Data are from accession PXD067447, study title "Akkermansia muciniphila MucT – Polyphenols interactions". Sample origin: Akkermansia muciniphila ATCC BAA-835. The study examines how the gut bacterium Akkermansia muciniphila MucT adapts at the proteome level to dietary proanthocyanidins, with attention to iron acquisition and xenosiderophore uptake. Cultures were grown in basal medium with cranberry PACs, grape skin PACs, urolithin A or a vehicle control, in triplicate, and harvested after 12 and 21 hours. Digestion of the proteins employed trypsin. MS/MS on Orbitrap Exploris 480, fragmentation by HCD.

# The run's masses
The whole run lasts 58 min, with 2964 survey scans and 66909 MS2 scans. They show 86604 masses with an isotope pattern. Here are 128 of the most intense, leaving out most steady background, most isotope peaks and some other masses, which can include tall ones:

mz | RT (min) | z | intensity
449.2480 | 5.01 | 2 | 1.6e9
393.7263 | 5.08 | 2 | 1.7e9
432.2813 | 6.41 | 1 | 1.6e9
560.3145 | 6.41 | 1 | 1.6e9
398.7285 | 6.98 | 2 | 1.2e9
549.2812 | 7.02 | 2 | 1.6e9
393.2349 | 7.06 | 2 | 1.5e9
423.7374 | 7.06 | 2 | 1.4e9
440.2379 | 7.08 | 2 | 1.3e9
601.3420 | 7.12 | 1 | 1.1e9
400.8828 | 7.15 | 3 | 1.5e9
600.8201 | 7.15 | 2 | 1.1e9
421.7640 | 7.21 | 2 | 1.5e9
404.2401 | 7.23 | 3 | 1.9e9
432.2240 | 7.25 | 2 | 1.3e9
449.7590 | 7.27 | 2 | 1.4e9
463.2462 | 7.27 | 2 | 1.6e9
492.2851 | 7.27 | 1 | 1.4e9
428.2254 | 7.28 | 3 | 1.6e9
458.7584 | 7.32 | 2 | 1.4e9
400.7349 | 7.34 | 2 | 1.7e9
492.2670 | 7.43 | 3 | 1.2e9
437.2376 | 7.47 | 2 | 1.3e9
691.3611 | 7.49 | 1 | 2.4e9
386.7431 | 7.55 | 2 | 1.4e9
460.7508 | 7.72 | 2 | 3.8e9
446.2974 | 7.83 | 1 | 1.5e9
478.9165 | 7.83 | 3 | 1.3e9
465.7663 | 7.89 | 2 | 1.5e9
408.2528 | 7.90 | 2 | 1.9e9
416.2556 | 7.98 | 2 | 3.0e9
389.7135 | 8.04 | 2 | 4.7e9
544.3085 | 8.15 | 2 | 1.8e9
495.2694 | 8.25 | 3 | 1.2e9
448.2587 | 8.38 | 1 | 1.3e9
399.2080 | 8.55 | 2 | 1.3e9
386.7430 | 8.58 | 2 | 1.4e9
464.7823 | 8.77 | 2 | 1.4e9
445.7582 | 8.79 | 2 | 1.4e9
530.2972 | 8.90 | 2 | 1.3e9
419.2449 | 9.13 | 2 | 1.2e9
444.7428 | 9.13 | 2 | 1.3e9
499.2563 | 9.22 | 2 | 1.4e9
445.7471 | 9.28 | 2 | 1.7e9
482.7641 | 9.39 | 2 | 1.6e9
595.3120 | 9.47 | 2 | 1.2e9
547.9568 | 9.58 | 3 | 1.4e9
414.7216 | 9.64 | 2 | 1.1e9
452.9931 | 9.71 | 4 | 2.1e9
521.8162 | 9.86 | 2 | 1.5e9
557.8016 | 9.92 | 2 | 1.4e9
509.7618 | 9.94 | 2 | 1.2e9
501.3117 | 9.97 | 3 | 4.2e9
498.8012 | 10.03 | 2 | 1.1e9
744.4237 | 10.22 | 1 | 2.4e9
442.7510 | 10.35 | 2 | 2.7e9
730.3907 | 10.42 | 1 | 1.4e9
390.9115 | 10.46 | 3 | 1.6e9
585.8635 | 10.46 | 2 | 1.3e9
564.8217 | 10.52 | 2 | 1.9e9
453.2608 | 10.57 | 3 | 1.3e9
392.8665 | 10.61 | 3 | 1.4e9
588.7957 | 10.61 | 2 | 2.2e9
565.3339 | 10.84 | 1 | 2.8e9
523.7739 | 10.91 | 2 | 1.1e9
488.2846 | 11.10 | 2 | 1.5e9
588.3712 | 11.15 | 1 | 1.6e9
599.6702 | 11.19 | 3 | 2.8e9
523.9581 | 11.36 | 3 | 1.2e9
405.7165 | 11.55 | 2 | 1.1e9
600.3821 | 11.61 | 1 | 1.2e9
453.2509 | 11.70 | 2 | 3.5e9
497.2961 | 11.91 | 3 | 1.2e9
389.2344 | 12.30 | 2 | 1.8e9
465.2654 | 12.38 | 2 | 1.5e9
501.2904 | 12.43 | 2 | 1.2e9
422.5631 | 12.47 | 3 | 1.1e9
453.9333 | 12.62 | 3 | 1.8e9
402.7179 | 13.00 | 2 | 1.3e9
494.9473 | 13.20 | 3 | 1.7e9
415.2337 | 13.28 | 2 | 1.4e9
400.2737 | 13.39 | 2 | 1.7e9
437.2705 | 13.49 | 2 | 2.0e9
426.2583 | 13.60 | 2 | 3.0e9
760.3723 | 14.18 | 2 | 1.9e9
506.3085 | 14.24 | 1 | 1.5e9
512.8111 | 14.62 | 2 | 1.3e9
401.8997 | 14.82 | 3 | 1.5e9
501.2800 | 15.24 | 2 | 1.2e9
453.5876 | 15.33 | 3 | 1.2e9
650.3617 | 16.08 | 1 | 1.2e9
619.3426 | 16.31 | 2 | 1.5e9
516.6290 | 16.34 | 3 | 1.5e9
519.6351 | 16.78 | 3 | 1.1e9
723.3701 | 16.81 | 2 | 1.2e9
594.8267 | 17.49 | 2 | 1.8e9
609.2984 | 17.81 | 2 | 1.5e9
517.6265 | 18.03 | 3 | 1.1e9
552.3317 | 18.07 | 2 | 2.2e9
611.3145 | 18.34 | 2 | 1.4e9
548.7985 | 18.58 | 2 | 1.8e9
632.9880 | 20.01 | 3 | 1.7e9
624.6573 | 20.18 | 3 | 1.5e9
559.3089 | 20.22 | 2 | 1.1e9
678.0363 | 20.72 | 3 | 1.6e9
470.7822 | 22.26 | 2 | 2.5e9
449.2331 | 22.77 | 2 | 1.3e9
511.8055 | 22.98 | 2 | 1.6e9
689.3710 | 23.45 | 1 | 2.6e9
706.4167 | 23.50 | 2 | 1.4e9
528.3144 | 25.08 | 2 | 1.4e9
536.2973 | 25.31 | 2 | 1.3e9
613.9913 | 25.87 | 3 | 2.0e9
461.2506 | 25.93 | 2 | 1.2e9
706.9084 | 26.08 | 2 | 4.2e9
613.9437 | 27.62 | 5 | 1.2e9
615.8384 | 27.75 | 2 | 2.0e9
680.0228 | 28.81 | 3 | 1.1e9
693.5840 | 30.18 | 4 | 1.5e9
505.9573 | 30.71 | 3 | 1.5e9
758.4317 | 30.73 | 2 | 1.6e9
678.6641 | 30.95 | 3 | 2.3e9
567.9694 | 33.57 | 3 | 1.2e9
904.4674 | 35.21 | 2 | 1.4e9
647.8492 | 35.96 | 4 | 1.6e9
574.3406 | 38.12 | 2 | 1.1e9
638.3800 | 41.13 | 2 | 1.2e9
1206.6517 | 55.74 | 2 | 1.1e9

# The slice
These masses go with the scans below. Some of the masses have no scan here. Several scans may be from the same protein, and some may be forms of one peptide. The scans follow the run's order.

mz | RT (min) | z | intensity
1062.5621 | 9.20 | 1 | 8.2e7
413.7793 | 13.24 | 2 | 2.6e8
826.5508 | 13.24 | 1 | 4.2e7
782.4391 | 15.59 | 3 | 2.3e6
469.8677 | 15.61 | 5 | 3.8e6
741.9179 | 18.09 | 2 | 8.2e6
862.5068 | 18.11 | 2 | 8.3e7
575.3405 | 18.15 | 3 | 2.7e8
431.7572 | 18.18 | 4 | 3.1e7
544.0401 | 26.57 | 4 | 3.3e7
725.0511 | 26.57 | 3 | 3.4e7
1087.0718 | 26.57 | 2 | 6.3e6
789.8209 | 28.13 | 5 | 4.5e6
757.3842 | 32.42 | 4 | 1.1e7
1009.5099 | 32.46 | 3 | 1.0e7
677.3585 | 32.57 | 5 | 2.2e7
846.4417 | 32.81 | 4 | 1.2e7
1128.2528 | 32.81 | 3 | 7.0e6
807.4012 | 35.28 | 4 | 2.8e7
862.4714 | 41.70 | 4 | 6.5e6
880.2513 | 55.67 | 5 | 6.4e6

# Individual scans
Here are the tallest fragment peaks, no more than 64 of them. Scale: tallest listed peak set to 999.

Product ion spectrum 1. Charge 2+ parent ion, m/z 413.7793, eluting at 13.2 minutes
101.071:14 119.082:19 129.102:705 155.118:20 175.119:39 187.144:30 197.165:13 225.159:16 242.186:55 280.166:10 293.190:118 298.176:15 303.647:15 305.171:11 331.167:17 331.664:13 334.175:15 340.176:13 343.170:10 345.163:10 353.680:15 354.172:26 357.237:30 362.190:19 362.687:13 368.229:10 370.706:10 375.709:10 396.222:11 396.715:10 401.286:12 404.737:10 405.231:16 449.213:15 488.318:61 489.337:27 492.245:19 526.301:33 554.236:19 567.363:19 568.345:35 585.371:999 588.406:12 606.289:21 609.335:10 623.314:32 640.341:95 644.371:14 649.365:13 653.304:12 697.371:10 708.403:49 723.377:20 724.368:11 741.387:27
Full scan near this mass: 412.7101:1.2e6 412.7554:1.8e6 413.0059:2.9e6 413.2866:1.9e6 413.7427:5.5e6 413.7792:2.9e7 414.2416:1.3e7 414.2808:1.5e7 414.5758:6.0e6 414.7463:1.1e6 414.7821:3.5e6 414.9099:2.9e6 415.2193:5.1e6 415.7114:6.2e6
Assignments:
| m/z | ion |
|---|---|
| 175.119 | y1 |
| 225.159 | b2-NH3 |
| 242.186 | b2 |
| 280.166 | internal-PSI-H2O |
| 293.190 | y5++ |
| 298.176 | internal-PSI |
| 357.237 | y6++ |
| 401.286 | y3 |
| 488.318 | y4 |
| 567.363 | y5-H2O |
| 568.345 | y5-NH3 |
| 585.371 | y5 |
Sequence: LKPSILR
Assignment confidence: 85%
From: Fructose-bisphosphate aldolase (Amuc_0721, B2UQ23)

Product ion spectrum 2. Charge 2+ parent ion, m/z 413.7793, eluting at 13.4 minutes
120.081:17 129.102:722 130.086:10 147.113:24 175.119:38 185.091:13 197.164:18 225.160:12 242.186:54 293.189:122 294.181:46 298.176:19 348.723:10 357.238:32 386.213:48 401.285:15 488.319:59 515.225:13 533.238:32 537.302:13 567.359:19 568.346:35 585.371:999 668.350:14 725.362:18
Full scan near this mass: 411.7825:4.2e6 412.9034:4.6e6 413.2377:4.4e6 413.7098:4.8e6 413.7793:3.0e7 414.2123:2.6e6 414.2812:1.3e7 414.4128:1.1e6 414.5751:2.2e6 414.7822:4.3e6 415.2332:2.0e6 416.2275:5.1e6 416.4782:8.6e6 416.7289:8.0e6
Same precursor as scan 1 and at about the same time. Shared peaks include scan 1's b2, y1, y3, y4, y5, y5++ and y6++.
Assignments:
| m/z | ion |
|---|---|
| 175.119 | y1 |
| 185.091 | internal-PS |
| 225.160 | b2-NH3 |
| 242.186 | b2 |
| 293.189 | y5++ |
| 298.176 | internal-PSI |
| 348.723 | y6-NH3++ |
| 357.238 | y6++ |
| 401.285 | y3 |
| 488.319 | y4 |
| 567.359 | y5-H2O |
| 568.346 | y5-NH3 |
| 585.371 | y5 |
Sequence: LKPSILR
Assignment confidence: 90%
From: Fructose-bisphosphate aldolase (Amuc_0721, B2UQ23)

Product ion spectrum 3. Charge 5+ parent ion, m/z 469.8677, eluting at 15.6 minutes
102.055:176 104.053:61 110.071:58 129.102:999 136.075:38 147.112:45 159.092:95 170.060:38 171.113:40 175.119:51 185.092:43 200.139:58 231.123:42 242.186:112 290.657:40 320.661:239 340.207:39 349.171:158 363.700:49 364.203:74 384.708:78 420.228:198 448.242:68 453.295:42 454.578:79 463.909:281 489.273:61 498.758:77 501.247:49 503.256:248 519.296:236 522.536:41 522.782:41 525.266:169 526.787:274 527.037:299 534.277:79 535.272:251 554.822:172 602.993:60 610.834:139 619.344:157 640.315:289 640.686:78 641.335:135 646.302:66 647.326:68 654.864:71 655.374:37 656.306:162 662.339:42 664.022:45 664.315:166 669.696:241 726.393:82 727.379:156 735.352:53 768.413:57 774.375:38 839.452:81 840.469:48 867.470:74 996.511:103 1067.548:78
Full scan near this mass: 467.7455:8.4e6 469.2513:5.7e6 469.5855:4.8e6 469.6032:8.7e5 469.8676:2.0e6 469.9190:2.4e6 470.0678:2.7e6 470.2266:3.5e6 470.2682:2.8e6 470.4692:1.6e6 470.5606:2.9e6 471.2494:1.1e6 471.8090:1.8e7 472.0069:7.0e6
Assignments:
| m/z | ion |
|---|---|
| 102.055 | immonium E |
| 110.071 | immonium H |
| 175.119 | y1 |
| 242.186 | b2 |
| 320.661 | y6++ |
| 384.708 | y7++ |
| 420.228 | y8++ |
| 503.256 | y5 |
| 519.296 | y10++ |
| 554.822 | b10++ |
| 602.993 | y17+++ |
| 610.834 | b11-NH3++ |
| 619.344 | b11++ |
| 640.315 | y6 |
| 640.686 | y18+++ |
| 654.864 | b12++ |
| 669.696 | y19+++ |
| 768.413 | y7 |
| 839.452 | y8 |
Sequence: LKPSILRDGQEAVVAKHGEAAR
Assignment confidence: 99%
From: Fructose-bisphosphate aldolase (Amuc_0721, B2UQ23)
Looks chimeric with: EAVKDMAESVSDK [z=3] - y1 147.112, y3 349.171, y4 448.242, y5 535.272, y6 664.315, y7 735.352

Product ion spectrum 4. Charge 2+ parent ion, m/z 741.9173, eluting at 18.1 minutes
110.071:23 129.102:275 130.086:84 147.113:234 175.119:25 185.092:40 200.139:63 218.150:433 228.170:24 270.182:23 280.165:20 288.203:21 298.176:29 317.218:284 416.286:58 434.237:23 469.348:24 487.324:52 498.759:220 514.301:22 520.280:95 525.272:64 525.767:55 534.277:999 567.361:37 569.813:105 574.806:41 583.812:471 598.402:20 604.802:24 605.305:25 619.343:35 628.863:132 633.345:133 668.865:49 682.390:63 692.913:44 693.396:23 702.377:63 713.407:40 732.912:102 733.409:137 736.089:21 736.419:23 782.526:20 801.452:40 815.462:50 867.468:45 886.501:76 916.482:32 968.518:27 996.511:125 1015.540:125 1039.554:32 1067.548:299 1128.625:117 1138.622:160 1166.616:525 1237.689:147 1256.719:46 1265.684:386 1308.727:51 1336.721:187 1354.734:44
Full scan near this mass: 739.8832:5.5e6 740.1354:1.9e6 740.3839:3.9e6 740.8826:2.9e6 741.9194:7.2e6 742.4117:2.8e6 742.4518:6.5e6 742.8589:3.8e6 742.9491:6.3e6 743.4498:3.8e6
Assignments:
| m/z | ion |
|---|---|
| 129.102 | y1-H2O |
| 130.086 | y1-NH3 |
| 147.113 | y1 |
| 185.092 | b2 |
| 200.139 | y2-H2O |
| 218.150 | y2 |
| 270.182 | a3 |
| 280.165 | b3-H2O |
| 298.176 | b3 |
| 317.218 | y3 |
| 416.286 | y4 |
| 434.237 | b8++ |
| 487.324 | y5 |
| 498.759 | b9++ |
| 525.272 | b10-H2O++ |
| 525.767 | b10-NH3++ |
| 534.277 | b10++ |
| 567.361 | b5 |
| 574.806 | b11-H2O++ |
| 583.812 | b11++ |
| 633.345 | b12++ |
| 668.865 | b13++ |
| 682.390 | b6 |
| 693.396 | y13++ |
| 732.912 | precursor-H2O++ |
| 733.409 | precursor-NH3++ |
| 801.452 | y8 |
| 867.468 | b8 |
| 968.518 | a9 |
| 996.511 | b9 |
| 1039.554 | a10 |
| 1067.548 | b10 |
| 1138.622 | a11 |
| 1166.616 | b11 |
| 1237.689 | a12 |
| 1265.684 | b12 |
| 1308.727 | a13 |
| 1336.721 | b13 |
Sequence: PSILRDGQEAVVAK
Assignment confidence: 99%
From: Fructose-bisphosphate aldolase (Amuc_0721, B2UQ23)

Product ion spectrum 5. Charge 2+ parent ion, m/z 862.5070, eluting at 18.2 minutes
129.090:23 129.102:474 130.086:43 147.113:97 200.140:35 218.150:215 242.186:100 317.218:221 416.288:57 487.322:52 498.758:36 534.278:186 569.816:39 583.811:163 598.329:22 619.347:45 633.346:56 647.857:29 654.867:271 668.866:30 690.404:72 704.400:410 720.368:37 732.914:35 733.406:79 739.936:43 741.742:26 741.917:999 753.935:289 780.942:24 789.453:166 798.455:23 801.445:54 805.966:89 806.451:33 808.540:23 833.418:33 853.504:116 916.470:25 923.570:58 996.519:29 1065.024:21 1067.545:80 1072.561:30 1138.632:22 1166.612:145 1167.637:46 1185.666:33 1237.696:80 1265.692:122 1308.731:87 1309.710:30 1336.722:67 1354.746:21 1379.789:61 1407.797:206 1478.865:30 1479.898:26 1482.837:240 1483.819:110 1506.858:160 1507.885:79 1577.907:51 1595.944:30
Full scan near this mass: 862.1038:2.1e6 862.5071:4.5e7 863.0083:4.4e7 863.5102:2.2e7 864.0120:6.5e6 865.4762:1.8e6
Relative to scan 4, the neutral mass is about 241.18 Da heavier. Recurring here: that scan's y1, y2, y3, y4, y5 and y8. Moved by the same mass, divided by the ion's charge: that scan's b5 to 808.540 (b7 here), b6 to 923.570 (b8 here), b9 to 1237.696 (b11 here), b9++ to 619.347 (b11++ here), b10 to 1308.731 (b12 here).
Assignments:
| m/z | ion |
|---|---|
| 129.102 | y1-H2O |
| 130.086 | y1-NH3 |
| 147.113 | y1 |
| 200.140 | y2-H2O |
| 218.150 | y2 |
| 242.186 | b2 |
| 317.218 | y3 |
| 416.288 | y4 |
| 487.322 | y5 |
| 619.347 | b11++ |
| 654.867 | b12++ |
| 704.400 | b13++ |
| 732.914 | y14-H2O++ |
| 733.406 | y14-NH3++ |
| 741.917 | y14++ |
| 753.935 | b14++ |
| 780.942 | b15-NH3++ |
| 789.453 | b15++ |
| 801.445 | y8 |
| 805.966 | y15++ |
| 808.540 | b7 |
| 853.504 | precursor-H2O++ |
| 916.470 | y9 |
| 923.570 | b8 |
| 1072.561 | y10 |
| 1167.637 | y11-H2O |
| 1185.666 | y11 |
| 1237.696 | b11 |
| 1308.731 | b12 |
| 1407.797 | b13 |
| 1478.865 | a14 |
| 1482.837 | y14 |
| 1506.858 | b14 |
| 1577.907 | b15 |
Sequence: LKPSILRDGQEAVVAK
Assignment confidence: 99%
From: Fructose-bisphosphate aldolase (Amuc_0721, B2UQ23)

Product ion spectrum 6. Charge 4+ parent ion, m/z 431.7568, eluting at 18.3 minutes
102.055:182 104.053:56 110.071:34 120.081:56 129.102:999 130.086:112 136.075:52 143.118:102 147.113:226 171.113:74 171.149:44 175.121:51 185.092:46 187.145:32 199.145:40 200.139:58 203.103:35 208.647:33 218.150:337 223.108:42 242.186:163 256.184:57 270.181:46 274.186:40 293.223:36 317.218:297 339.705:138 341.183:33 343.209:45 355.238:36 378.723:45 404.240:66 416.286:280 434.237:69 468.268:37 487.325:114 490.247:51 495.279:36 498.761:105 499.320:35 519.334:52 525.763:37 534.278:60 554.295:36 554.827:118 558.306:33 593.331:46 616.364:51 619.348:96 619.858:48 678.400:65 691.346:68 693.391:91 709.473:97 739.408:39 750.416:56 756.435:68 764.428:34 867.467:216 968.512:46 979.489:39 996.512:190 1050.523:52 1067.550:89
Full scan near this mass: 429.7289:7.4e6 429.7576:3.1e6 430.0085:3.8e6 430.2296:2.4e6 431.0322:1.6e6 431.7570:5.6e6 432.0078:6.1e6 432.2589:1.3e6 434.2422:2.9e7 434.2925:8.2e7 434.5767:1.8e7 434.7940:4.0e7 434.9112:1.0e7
Same neutral mass as scan 5, in a different charge state and at about the same time. The peaks in common include that scan's b2, b11++, y1, y2, y3, y4 and y5.
Assignments:
| m/z | ion |
|---|---|
| 102.055 | immonium E |
| 129.102 | y1-H2O |
| 130.086 | y1-NH3 |
| 147.113 | y1 |
| 200.139 | y2-H2O |
| 208.647 | y4++ |
| 218.150 | y2 |
| 242.186 | b2 |
| 270.181 | b5++ |
| 317.218 | y3 |
| 416.286 | y4 |
| 487.325 | y5 |
| 554.827 | b10++ |
| 593.331 | y11++ |
| 616.364 | y6 |
| 619.348 | b11++ |
| 693.391 | y13++ |
Sequence: LKPSILRDGQEAVVAK
Assignment confidence: 99%
From: Fructose-bisphosphate aldolase (Amuc_0721, B2UQ23)

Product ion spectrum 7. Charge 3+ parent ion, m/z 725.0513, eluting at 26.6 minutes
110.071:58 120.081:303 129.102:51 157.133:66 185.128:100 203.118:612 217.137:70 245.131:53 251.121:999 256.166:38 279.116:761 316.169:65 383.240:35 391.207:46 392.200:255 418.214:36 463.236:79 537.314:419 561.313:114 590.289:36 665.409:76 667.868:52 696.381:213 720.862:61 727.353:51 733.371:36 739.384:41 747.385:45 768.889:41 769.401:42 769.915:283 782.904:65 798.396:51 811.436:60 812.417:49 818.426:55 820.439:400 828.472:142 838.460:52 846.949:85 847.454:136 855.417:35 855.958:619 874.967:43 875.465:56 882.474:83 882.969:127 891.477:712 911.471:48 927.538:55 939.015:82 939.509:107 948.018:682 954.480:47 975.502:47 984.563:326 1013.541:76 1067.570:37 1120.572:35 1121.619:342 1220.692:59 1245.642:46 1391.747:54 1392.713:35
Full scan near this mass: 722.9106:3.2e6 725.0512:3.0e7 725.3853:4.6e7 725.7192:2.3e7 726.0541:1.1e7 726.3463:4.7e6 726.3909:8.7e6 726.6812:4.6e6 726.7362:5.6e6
Assignments:
| m/z | ion |
|---|---|
| 110.071 | immonium H |
| 120.081 | immonium F |
| 129.102 | y1-H2O |
| 157.133 | internal-LA-CO |
| 185.128 | internal-LA |
| 217.137 | internal-ML-CO |
| 245.131 | internal-ML |
| 251.121 | a2 |
| 256.166 | internal-LAA |
| 279.116 | b2 |
| 316.169 | internal-MLA |
| 383.240 | y3 |
| 391.207 | internal-PGHV |
| 392.200 | b3 |
| 463.236 | b4 |
| 537.314 | y5 |
| 561.313 | y10++ |
| 665.409 | y6 |
| 667.868 | y12++ |
| 696.381 | y13++ |
| 769.915 | y14++ |
| 820.439 | y15++ |
| 828.472 | y7 |
| 846.949 | y16-H2O++ |
| 847.454 | y16-H2O++ M+1 |
| 855.958 | y16++ |
| 882.474 | y17-H2O++ |
| 882.969 | y17-NH3++ |
| 891.477 | y17++ |
| 927.538 | y8 |
| 939.015 | y18-H2O++ |
| 939.509 | y18-NH3++ |
| 948.018 | y18++ |
| 984.563 | y9 |
| 1013.541 | y19++ |
| 1121.619 | y10 |
| 1220.692 | y11 |
| 1391.747 | y13 |
Sequence: FMLAATFGNVHGVYKPGHVK
Assignment confidence: 99%
From: Fructose-bisphosphate aldolase (Amuc_0721, B2UQ23)

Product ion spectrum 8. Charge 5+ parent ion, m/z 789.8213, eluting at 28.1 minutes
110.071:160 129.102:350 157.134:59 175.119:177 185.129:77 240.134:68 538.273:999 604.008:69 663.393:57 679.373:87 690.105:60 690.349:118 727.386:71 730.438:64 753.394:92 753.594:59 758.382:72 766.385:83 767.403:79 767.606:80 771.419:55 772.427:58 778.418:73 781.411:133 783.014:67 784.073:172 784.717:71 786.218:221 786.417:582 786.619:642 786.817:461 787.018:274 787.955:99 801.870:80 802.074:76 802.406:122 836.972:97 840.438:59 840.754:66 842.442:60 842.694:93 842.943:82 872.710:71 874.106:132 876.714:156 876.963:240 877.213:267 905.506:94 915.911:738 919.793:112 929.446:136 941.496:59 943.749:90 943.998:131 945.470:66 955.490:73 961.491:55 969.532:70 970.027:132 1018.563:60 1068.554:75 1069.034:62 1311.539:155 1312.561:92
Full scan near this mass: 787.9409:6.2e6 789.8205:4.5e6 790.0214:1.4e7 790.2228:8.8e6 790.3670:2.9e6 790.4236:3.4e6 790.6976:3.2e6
Assignments:
| m/z | ion |
|---|---|
| 110.071 | immonium H |
| 157.134 | a2 |
| 175.119 | y1 |
| 185.129 | b2 |
| 604.008 | y15+++ |
| 663.393 | b12++ |
| 679.373 | y17+++ |
| 758.382 | b20+++ |
| 771.419 | b14++ |
| 786.218 | precursor-H2O^5 |
| 786.417 | precursor-NH3^5 |
| 786.619 | precursor-NH3^5 M+1 |
| 786.817 | precursor-NH3^5 M+2 |
| 787.018 | precursor-NH3^5 M+3 |
| 802.074 | y20+++ |
| 802.406 | y20+++ M+1 |
| 836.972 | y14++ |
| 840.438 | y21+++ |
| 874.106 | y22+++ |
| 905.506 | b8 |
| 919.793 | y23+++ |
| 955.490 | b17++ |
| 970.027 | y16++ |
| 1018.563 | y17++ |
| 1068.554 | b19++ |
Sequence: LAEKHNVLVALHTDHCQPEHVDTFLRPLIAESRR
Assignment confidence: 90%
From: Fructose-bisphosphate aldolase (Amuc_0721, B2UQ23)

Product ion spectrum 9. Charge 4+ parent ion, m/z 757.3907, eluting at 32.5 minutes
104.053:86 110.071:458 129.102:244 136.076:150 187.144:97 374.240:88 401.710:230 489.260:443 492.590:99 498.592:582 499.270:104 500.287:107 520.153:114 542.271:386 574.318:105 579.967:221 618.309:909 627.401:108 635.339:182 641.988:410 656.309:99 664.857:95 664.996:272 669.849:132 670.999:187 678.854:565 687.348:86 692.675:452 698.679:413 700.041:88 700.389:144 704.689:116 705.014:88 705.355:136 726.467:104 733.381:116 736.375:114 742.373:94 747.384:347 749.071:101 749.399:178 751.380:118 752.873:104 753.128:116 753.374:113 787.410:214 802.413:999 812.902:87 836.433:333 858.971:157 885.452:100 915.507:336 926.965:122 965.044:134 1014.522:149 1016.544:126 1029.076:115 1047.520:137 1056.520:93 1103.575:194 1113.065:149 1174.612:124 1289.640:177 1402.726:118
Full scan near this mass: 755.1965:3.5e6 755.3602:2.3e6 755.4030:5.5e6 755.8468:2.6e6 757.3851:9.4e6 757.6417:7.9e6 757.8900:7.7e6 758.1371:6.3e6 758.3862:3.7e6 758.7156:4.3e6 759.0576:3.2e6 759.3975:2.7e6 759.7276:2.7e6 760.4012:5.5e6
Assignments:
| m/z | ion |
|---|---|
| 104.053 | immonium M |
| 110.071 | immonium H |
| 129.102 | y1-H2O |
| 374.240 | y3 |
| 401.710 | y7++ |
| 498.592 | b13+++ |
| 542.271 | b14+++ |
| 574.318 | y5 |
| 579.967 | b15+++ |
| 618.309 | b16+++ |
| 635.339 | b11++ |
| 641.988 | b17+++ |
| 656.309 | internal-PMAENL |
| 669.849 | b12-H2O++ |
| 670.999 | b18+++ |
| 678.854 | b12++ |
| 687.348 | y6-H2O |
| 705.355 | y6 |
| 742.373 | b20+++ |
| 747.384 | b13++ |
| 753.128 | precursor-NH3++++ |
| 753.374 | precursor-NH3++++ M+1 |
| 802.413 | y7 |
| 812.902 | b14++ |
| 926.965 | b16++ |
| 1016.544 | y9 |
| 1047.520 | b19-H2O++ |
| 1056.520 | b19++ |
| 1103.575 | y10 |
| 1113.065 | b20++ |
| 1174.612 | y11 |
| 1289.640 | y12 |
| 1402.726 | y13 |
Sequence: RVERGEAPLFNSHMLDASTLPMAENLK
Assignment confidence: 90%
From: Fructose-bisphosphate aldolase (Amuc_0721, B2UQ23)

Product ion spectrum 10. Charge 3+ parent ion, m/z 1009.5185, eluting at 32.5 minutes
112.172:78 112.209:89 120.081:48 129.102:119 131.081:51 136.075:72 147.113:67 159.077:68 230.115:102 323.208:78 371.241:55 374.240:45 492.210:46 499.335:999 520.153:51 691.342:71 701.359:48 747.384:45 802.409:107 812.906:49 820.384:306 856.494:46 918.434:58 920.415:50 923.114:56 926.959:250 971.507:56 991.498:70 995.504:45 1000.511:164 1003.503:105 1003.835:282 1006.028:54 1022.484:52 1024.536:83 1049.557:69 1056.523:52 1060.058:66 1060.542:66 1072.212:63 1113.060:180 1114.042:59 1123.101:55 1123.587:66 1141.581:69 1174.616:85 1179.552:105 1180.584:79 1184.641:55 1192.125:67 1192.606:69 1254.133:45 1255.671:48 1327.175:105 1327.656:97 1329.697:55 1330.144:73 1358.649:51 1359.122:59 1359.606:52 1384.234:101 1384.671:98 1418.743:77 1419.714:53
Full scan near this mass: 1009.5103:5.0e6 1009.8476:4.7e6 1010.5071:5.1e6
The same neutral mass as scan 9, in a different charge state and at about the same time. Shared peaks include scan 9's b13++, b14++, b16++, b19++, b20++, y3, y7 and y11.
Assignments:
| m/z | ion |
|---|---|
| 120.081 | b2-NH3++ |
| 129.102 | y1-H2O |
| 147.113 | y1 |
| 374.240 | y3 |
| 747.384 | b13++ |
| 802.409 | y7 |
| 812.906 | b14++ |
| 926.959 | b16++ |
| 1003.503 | precursor-H2O+++ |
| 1003.835 | precursor-NH3+++ |
| 1056.523 | b19++ |
| 1113.060 | b20++ |
| 1174.616 | y11 |
Sequence: RVERGEAPLFNSHMLDASTLPMAENLK
Assignment confidence: 90%
From: Fructose-bisphosphate aldolase (Amuc_0721, B2UQ23)

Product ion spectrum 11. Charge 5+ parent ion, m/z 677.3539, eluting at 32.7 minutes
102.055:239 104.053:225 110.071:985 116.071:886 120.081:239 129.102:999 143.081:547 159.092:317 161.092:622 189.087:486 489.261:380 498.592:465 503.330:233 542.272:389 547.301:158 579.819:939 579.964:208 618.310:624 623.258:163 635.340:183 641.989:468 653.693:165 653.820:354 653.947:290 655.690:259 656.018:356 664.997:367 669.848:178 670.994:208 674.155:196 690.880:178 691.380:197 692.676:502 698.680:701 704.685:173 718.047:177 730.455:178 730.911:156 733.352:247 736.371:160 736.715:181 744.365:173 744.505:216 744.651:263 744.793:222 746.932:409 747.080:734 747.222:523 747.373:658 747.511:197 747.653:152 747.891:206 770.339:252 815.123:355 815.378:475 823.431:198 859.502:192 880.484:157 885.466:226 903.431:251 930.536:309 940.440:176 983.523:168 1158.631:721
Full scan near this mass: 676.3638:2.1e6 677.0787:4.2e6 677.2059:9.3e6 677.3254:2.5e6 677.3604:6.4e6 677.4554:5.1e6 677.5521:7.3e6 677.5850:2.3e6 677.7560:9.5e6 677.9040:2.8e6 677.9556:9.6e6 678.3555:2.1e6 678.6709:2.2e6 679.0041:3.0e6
Against scan 9, this peptide measures about 356.20 Da heavier. Shared peaks include that scan's b11++, b13+++, b14+++, b15+++, b16+++, b17+++ and b18+++. Moved by the same mass, divided by the ion's charge: that scan's y3 to 730.455 (y6 here), y5 to 930.536 (y8 here), y7 to 1158.631 (y10 here), y7++ to 579.819 (y10++ here).
Assignments:
| m/z | ion |
|---|---|
| 102.055 | immonium E |
| 104.053 | immonium M |
| 110.071 | immonium H |
| 120.081 | b2-NH3++ |
| 498.592 | b13+++ |
| 503.330 | y4 |
| 542.272 | b14+++ |
| 579.819 | y10++ |
| 579.964 | b15+++ |
| 618.310 | b16+++ |
| 635.340 | b11++ |
| 641.989 | b17+++ |
| 669.848 | b12-H2O++ |
| 670.994 | b18+++ |
| 704.685 | b19+++ |
| 730.455 | y6 |
| 823.431 | y15++ |
| 859.502 | y7 |
| 930.536 | y8 |
| 1158.631 | y10 |
Sequence: RVERGEAPLFNSHMLDASTLPMAENLKLSR
Assignment confidence: 90%
From: Fructose-bisphosphate aldolase (Amuc_0721, B2UQ23)

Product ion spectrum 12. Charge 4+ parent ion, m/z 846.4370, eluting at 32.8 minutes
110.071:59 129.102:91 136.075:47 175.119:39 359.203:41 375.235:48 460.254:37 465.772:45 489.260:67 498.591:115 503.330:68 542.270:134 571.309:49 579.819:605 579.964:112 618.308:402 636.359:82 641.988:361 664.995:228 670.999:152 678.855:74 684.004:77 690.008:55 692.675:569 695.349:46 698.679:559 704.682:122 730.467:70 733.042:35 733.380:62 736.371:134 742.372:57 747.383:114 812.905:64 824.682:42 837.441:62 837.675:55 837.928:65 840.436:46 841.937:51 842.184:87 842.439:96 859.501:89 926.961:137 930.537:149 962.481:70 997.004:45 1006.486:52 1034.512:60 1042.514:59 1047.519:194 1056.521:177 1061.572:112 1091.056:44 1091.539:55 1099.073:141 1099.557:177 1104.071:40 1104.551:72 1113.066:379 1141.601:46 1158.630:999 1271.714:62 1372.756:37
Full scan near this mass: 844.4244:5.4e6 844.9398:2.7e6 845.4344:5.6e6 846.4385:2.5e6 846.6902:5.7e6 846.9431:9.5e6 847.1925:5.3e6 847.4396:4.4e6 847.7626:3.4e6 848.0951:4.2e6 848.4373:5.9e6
The same neutral mass as scan 11, in a different charge state and at about the same time. The peaks in common include scan 11's b17+++, b18+++, b19+++, y4, y7, y8, y10 and y10++.
Assignments:
| m/z | ion |
|---|---|
| 110.071 | immonium H |
| 175.119 | y1 |
| 375.235 | y3 |
| 465.772 | y8++ |
| 498.591 | b13+++ |
| 503.330 | y4 |
| 542.270 | b14+++ |
| 571.309 | y10-NH3++ |
| 579.819 | y10++ |
| 579.964 | b15+++ |
| 618.308 | b16+++ |
| 636.359 | y11++ |
| 641.988 | b17+++ |
| 670.999 | b18+++ |
| 678.855 | b12++ |
| 704.682 | b19+++ |
| 742.372 | b20+++ |
| 747.383 | b13++ |
| 812.905 | b14++ |
| 841.937 | precursor-H2O++++ |
| 842.184 | precursor-NH3++++ |
| 842.439 | precursor-NH3++++ M+1 |
| 859.501 | y7 |
| 926.961 | b16++ |
| 930.537 | y8 |
| 962.481 | b17++ |
| 1047.519 | b19-H2O++ |
| 1056.521 | b19++ |
| 1061.572 | y9 |
| 1104.551 | b20-NH3++ |
| 1113.066 | b20++ |
| 1141.601 | y10-NH3 |
| 1158.630 | y10 |
| 1271.714 | y11 |
| 1372.756 | y12 |
Sequence: RVERGEAPLFNSHMLDASTLPMAENLKLSR
Assignment confidence: 99%
From: Fructose-bisphosphate aldolase (Amuc_0721, B2UQ23)

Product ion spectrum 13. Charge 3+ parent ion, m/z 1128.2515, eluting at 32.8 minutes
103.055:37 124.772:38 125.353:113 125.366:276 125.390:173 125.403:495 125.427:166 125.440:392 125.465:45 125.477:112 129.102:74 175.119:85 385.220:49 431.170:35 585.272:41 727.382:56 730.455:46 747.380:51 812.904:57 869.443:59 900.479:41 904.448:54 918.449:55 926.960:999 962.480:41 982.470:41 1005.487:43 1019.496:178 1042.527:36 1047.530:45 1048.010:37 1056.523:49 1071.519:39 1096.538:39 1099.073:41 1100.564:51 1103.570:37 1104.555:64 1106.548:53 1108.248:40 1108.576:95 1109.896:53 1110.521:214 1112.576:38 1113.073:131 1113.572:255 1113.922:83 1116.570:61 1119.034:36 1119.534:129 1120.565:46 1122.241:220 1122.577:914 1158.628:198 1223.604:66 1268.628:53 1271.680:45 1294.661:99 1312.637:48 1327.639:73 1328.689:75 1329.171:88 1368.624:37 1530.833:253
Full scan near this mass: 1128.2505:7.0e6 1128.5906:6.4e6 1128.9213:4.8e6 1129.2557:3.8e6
Same neutral mass as scan 12, in a different charge state and at about the same time. The peaks in common include that scan's b13++, b14++, b16++, b17++, b19++, b20++, y1 and y10.
Assignments:
| m/z | ion |
|---|---|
| 175.119 | y1 |
| 385.220 | b3 |
| 727.382 | b6 |
| 730.455 | y6 |
| 747.380 | b13++ |
| 812.904 | b14++ |
| 869.443 | b15++ |
| 918.449 | b16-NH3++ |
| 926.960 | b16++ |
| 962.480 | b17++ |
| 1048.010 | b19-NH3++ |
| 1056.523 | b19++ |
| 1104.555 | b20-NH3++ |
| 1113.073 | b20++ |
| 1113.572 | b20++ M+1 |
| 1122.241 | precursor-H2O+++ |
| 1122.577 | precursor-NH3+++ |
| 1158.628 | y10 |
| 1328.689 | y24++ |
| 1530.833 | y14 |
Sequence: RVERGEAPLFNSHMLDASTLPMAENLKLSR
Assignment confidence: 90%
From: Fructose-bisphosphate aldolase (Amuc_0721, B2UQ23)

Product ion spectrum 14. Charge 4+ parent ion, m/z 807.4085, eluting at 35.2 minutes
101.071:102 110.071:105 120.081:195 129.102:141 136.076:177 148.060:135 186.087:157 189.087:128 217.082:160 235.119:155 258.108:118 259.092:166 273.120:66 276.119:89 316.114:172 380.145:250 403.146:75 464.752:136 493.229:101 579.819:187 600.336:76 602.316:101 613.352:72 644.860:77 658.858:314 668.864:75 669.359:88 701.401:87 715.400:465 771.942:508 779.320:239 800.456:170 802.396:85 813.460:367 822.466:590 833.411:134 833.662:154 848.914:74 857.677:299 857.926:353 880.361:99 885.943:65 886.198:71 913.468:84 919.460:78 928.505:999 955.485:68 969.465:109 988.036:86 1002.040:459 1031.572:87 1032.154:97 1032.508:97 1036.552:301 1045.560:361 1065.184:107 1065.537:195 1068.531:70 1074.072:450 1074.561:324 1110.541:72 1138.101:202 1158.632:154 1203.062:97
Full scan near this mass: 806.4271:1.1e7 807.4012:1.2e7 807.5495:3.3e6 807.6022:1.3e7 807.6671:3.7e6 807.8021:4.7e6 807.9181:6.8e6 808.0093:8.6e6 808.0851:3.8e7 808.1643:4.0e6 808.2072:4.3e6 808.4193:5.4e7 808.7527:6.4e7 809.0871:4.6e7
Against scan 12, the neutral mass is about 156.11 Da lighter. Recurring here: scan 12's y10 and y10++. Shifted by that mass, divided by the ion's charge: that scan's b16++ to 848.914 (b15++ here).
Assignments:
| m/z | ion |
|---|---|
| 110.071 | immonium H |
| 120.081 | immonium F |
| 579.819 | y10++ |
| 848.914 | b15++ |
| 969.465 | b18-H2O++ |
| 1158.632 | y10 |
Sequence: VERGEAPLFNSHMLDASTLPMAENLKLSR
Assignment confidence: 60%
From: Fructose-bisphosphate aldolase (Amuc_0721, B2UQ23), if the peptide is right

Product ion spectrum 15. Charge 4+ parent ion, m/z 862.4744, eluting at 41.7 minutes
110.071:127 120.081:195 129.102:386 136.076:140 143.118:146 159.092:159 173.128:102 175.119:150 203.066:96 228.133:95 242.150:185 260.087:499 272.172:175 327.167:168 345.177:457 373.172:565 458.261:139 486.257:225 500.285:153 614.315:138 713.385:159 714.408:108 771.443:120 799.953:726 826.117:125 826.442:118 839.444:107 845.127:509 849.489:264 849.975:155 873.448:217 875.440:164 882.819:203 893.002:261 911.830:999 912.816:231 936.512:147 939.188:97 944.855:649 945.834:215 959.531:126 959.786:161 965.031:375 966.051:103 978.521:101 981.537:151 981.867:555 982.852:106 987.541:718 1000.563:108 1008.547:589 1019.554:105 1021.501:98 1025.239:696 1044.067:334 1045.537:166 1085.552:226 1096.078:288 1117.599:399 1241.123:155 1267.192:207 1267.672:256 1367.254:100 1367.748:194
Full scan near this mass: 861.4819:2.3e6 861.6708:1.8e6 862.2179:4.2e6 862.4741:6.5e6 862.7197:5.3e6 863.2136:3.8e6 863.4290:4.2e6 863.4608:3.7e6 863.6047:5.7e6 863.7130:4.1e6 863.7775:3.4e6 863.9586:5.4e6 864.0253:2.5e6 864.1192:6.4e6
Assignments:
| m/z | ion |
|---|---|
| 120.081 | immonium F |
| 175.119 | y1 |
| 203.066 | b2 |
| 228.133 | internal-QV |
| 242.150 | internal-IQ |
| 260.087 | b3 |
| 345.177 | a4 |
| 373.172 | b4 |
| 458.261 | a5 |
| 486.257 | b5 |
| 614.315 | b6 |
| 713.385 | b7 |
| 771.443 | y15++ |
| 799.953 | y16++ |
| 826.117 | y26+++ |
| 845.127 | y27+++ |
| 849.489 | y17++ |
| 882.819 | y28+++ |
| 893.002 | y18++ |
| 911.830 | y29+++ |
| 936.512 | y19++ |
| 944.855 | y30+++ |
| 965.031 | y20++ |
| 987.541 | y31+++ |
| 1008.547 | y21++ |
| 1025.239 | y32+++ |
| 1044.067 | y22++ |
| 1117.599 | y23++ |
| 1267.192 | y27++ |
| 1367.254 | y29++ |
| 1367.748 | y29++ M+1 |
Sequence: SDGIIQVSIGGGKFASGSSVGNSALGAIVLAEATRR isolated at M+1
Assignment confidence: 90%
From: Fructose-bisphosphate aldolase (Amuc_0721, B2UQ23)

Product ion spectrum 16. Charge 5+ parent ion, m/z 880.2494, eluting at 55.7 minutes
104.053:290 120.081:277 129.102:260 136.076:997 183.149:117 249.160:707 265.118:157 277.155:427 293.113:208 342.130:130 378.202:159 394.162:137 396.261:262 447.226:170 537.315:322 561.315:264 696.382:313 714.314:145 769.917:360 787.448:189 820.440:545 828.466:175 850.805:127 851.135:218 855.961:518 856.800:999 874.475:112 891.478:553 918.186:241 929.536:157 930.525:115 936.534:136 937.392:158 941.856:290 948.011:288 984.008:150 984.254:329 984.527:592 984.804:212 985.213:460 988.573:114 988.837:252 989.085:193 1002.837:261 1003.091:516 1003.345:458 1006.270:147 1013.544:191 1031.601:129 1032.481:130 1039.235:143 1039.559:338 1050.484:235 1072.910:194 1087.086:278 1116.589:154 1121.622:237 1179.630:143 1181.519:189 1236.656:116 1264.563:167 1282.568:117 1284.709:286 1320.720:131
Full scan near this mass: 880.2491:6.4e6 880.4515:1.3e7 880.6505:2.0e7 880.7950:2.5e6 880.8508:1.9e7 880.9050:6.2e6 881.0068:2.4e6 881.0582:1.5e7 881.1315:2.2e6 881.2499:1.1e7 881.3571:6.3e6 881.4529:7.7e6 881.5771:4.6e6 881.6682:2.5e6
Against scan 7, this peptide measures about 2224.08 Da heavier. The peaks in common include that scan's y10++, y13++, y14++, y15++, y16++, y17++, y18++ and y19++.
Assignments:
| m/z | ion |
|---|---|
| 104.053 | immonium M |
| 120.081 | immonium F |
| 129.102 | y1-H2O |
| 136.076 | immonium Y |
| 249.160 | a2 |
| 265.118 | internal-YT |
| 277.155 | b2 |
| 293.113 | internal-YE |
| 342.130 | internal-PED |
| 378.202 | b3 |
| 394.162 | internal-TYE |
| 396.261 | internal-PLGK |
| 447.226 | b4-H2O |
| 537.315 | y5 |
| 561.315 | y10++ |
| 696.382 | y13++ |
| 769.917 | y14++ |
| 820.440 | y15++ |
| 828.466 | y7 |
| 855.961 | y16++ |
| 856.800 | y24+++ |
| 891.478 | y17++ |
| 918.186 | y26+++ |
| 937.392 | b8 |
| 941.856 | y27+++ |
| 948.011 | y18++ |
| 1013.544 | y19++ |
| 1032.481 | b9-H2O |
| 1039.235 | y29+++ |
| 1050.484 | b9 |
| 1072.910 | y30+++ |
| 1087.086 | y20++ |
| 1116.589 | y31+++ |
| 1121.622 | y10 |
| 1179.630 | y22++ |
| 1181.519 | b10 |
| 1264.563 | b11-H2O |
| 1282.568 | b11 |
| 1284.709 | y24++ |
Sequence: LYTSPEDMLMTYEALAPLGKFMLAATFGNVHGVYKPGHVK
Assignment confidence: 99%
From: Fructose-bisphosphate aldolase (Amuc_0721, B2UQ23)

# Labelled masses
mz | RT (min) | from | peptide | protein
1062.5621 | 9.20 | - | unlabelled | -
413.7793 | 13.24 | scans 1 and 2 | LKPSILR | Fructose-bisphosphate aldolase (B2UQ23)
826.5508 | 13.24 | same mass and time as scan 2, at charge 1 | LKPSILR | Fructose-bisphosphate aldolase (B2UQ23)
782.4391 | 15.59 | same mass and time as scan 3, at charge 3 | LKPSILRDGQEAVVAKHGEAAR | Fructose-bisphosphate aldolase (B2UQ23)
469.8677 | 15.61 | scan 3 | LKPSILRDGQEAVVAKHGEAAR | Fructose-bisphosphate aldolase (B2UQ23)
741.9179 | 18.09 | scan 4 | PSILRDGQEAVVAK | Fructose-bisphosphate aldolase (B2UQ23)
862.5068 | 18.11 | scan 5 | LKPSILRDGQEAVVAK | Fructose-bisphosphate aldolase (B2UQ23)
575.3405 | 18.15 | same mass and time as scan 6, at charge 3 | LKPSILRDGQEAVVAK | Fructose-bisphosphate aldolase (B2UQ23)
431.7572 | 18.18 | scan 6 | LKPSILRDGQEAVVAK | Fructose-bisphosphate aldolase (B2UQ23)
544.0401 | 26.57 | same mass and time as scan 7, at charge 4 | FMLAATFGNVHGVYKPGHVK | Fructose-bisphosphate aldolase (B2UQ23)
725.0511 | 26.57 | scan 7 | FMLAATFGNVHGVYKPGHVK | Fructose-bisphosphate aldolase (B2UQ23)
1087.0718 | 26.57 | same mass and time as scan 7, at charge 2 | FMLAATFGNVHGVYKPGHVK | Fructose-bisphosphate aldolase (B2UQ23)
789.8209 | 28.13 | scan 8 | LAEKHNVLVALHTDHCQPEHVDTFLRPLIAESRR | Fructose-bisphosphate aldolase (B2UQ23)
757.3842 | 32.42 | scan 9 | RVERGEAPLFNSHMLDASTLPMAENLK | Fructose-bisphosphate aldolase (B2UQ23)
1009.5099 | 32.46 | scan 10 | RVERGEAPLFNSHMLDASTLPMAENLK | Fructose-bisphosphate aldolase (B2UQ23)
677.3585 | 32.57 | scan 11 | RVERGEAPLFNSHMLDASTLPMAENLKLSR | Fructose-bisphosphate aldolase (B2UQ23)
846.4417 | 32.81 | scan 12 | RVERGEAPLFNSHMLDASTLPMAENLKLSR | Fructose-bisphosphate aldolase (B2UQ23)
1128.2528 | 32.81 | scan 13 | RVERGEAPLFNSHMLDASTLPMAENLKLSR | Fructose-bisphosphate aldolase (B2UQ23)
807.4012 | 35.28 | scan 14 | VERGEAPLFNSHMLDASTLPMAENLKLSR (uncertain) | Fructose-bisphosphate aldolase (B2UQ23), if the peptide is right
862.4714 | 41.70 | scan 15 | SDGIIQVSIGGGKFASGSSVGNSALGAIVLAEATRR isolated at M+1 | Fructose-bisphosphate aldolase (B2UQ23)
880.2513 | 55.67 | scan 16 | LYTSPEDMLMTYEALAPLGKFMLAATFGNVHGVYKPGHVK | Fructose-bisphosphate aldolase (B2UQ23)

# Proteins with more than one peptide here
- Scans 1, 2, 3, 4, 5, 6, 7, 8, 9, 10, 11, 12, 13, 15 and 16: 10 peptides of Fructose-bisphosphate aldolase (Amuc_0721, B2UQ23). These scans cover residues 46-145 and 182-243 of its 343 residues. Scan 14 may belong here too.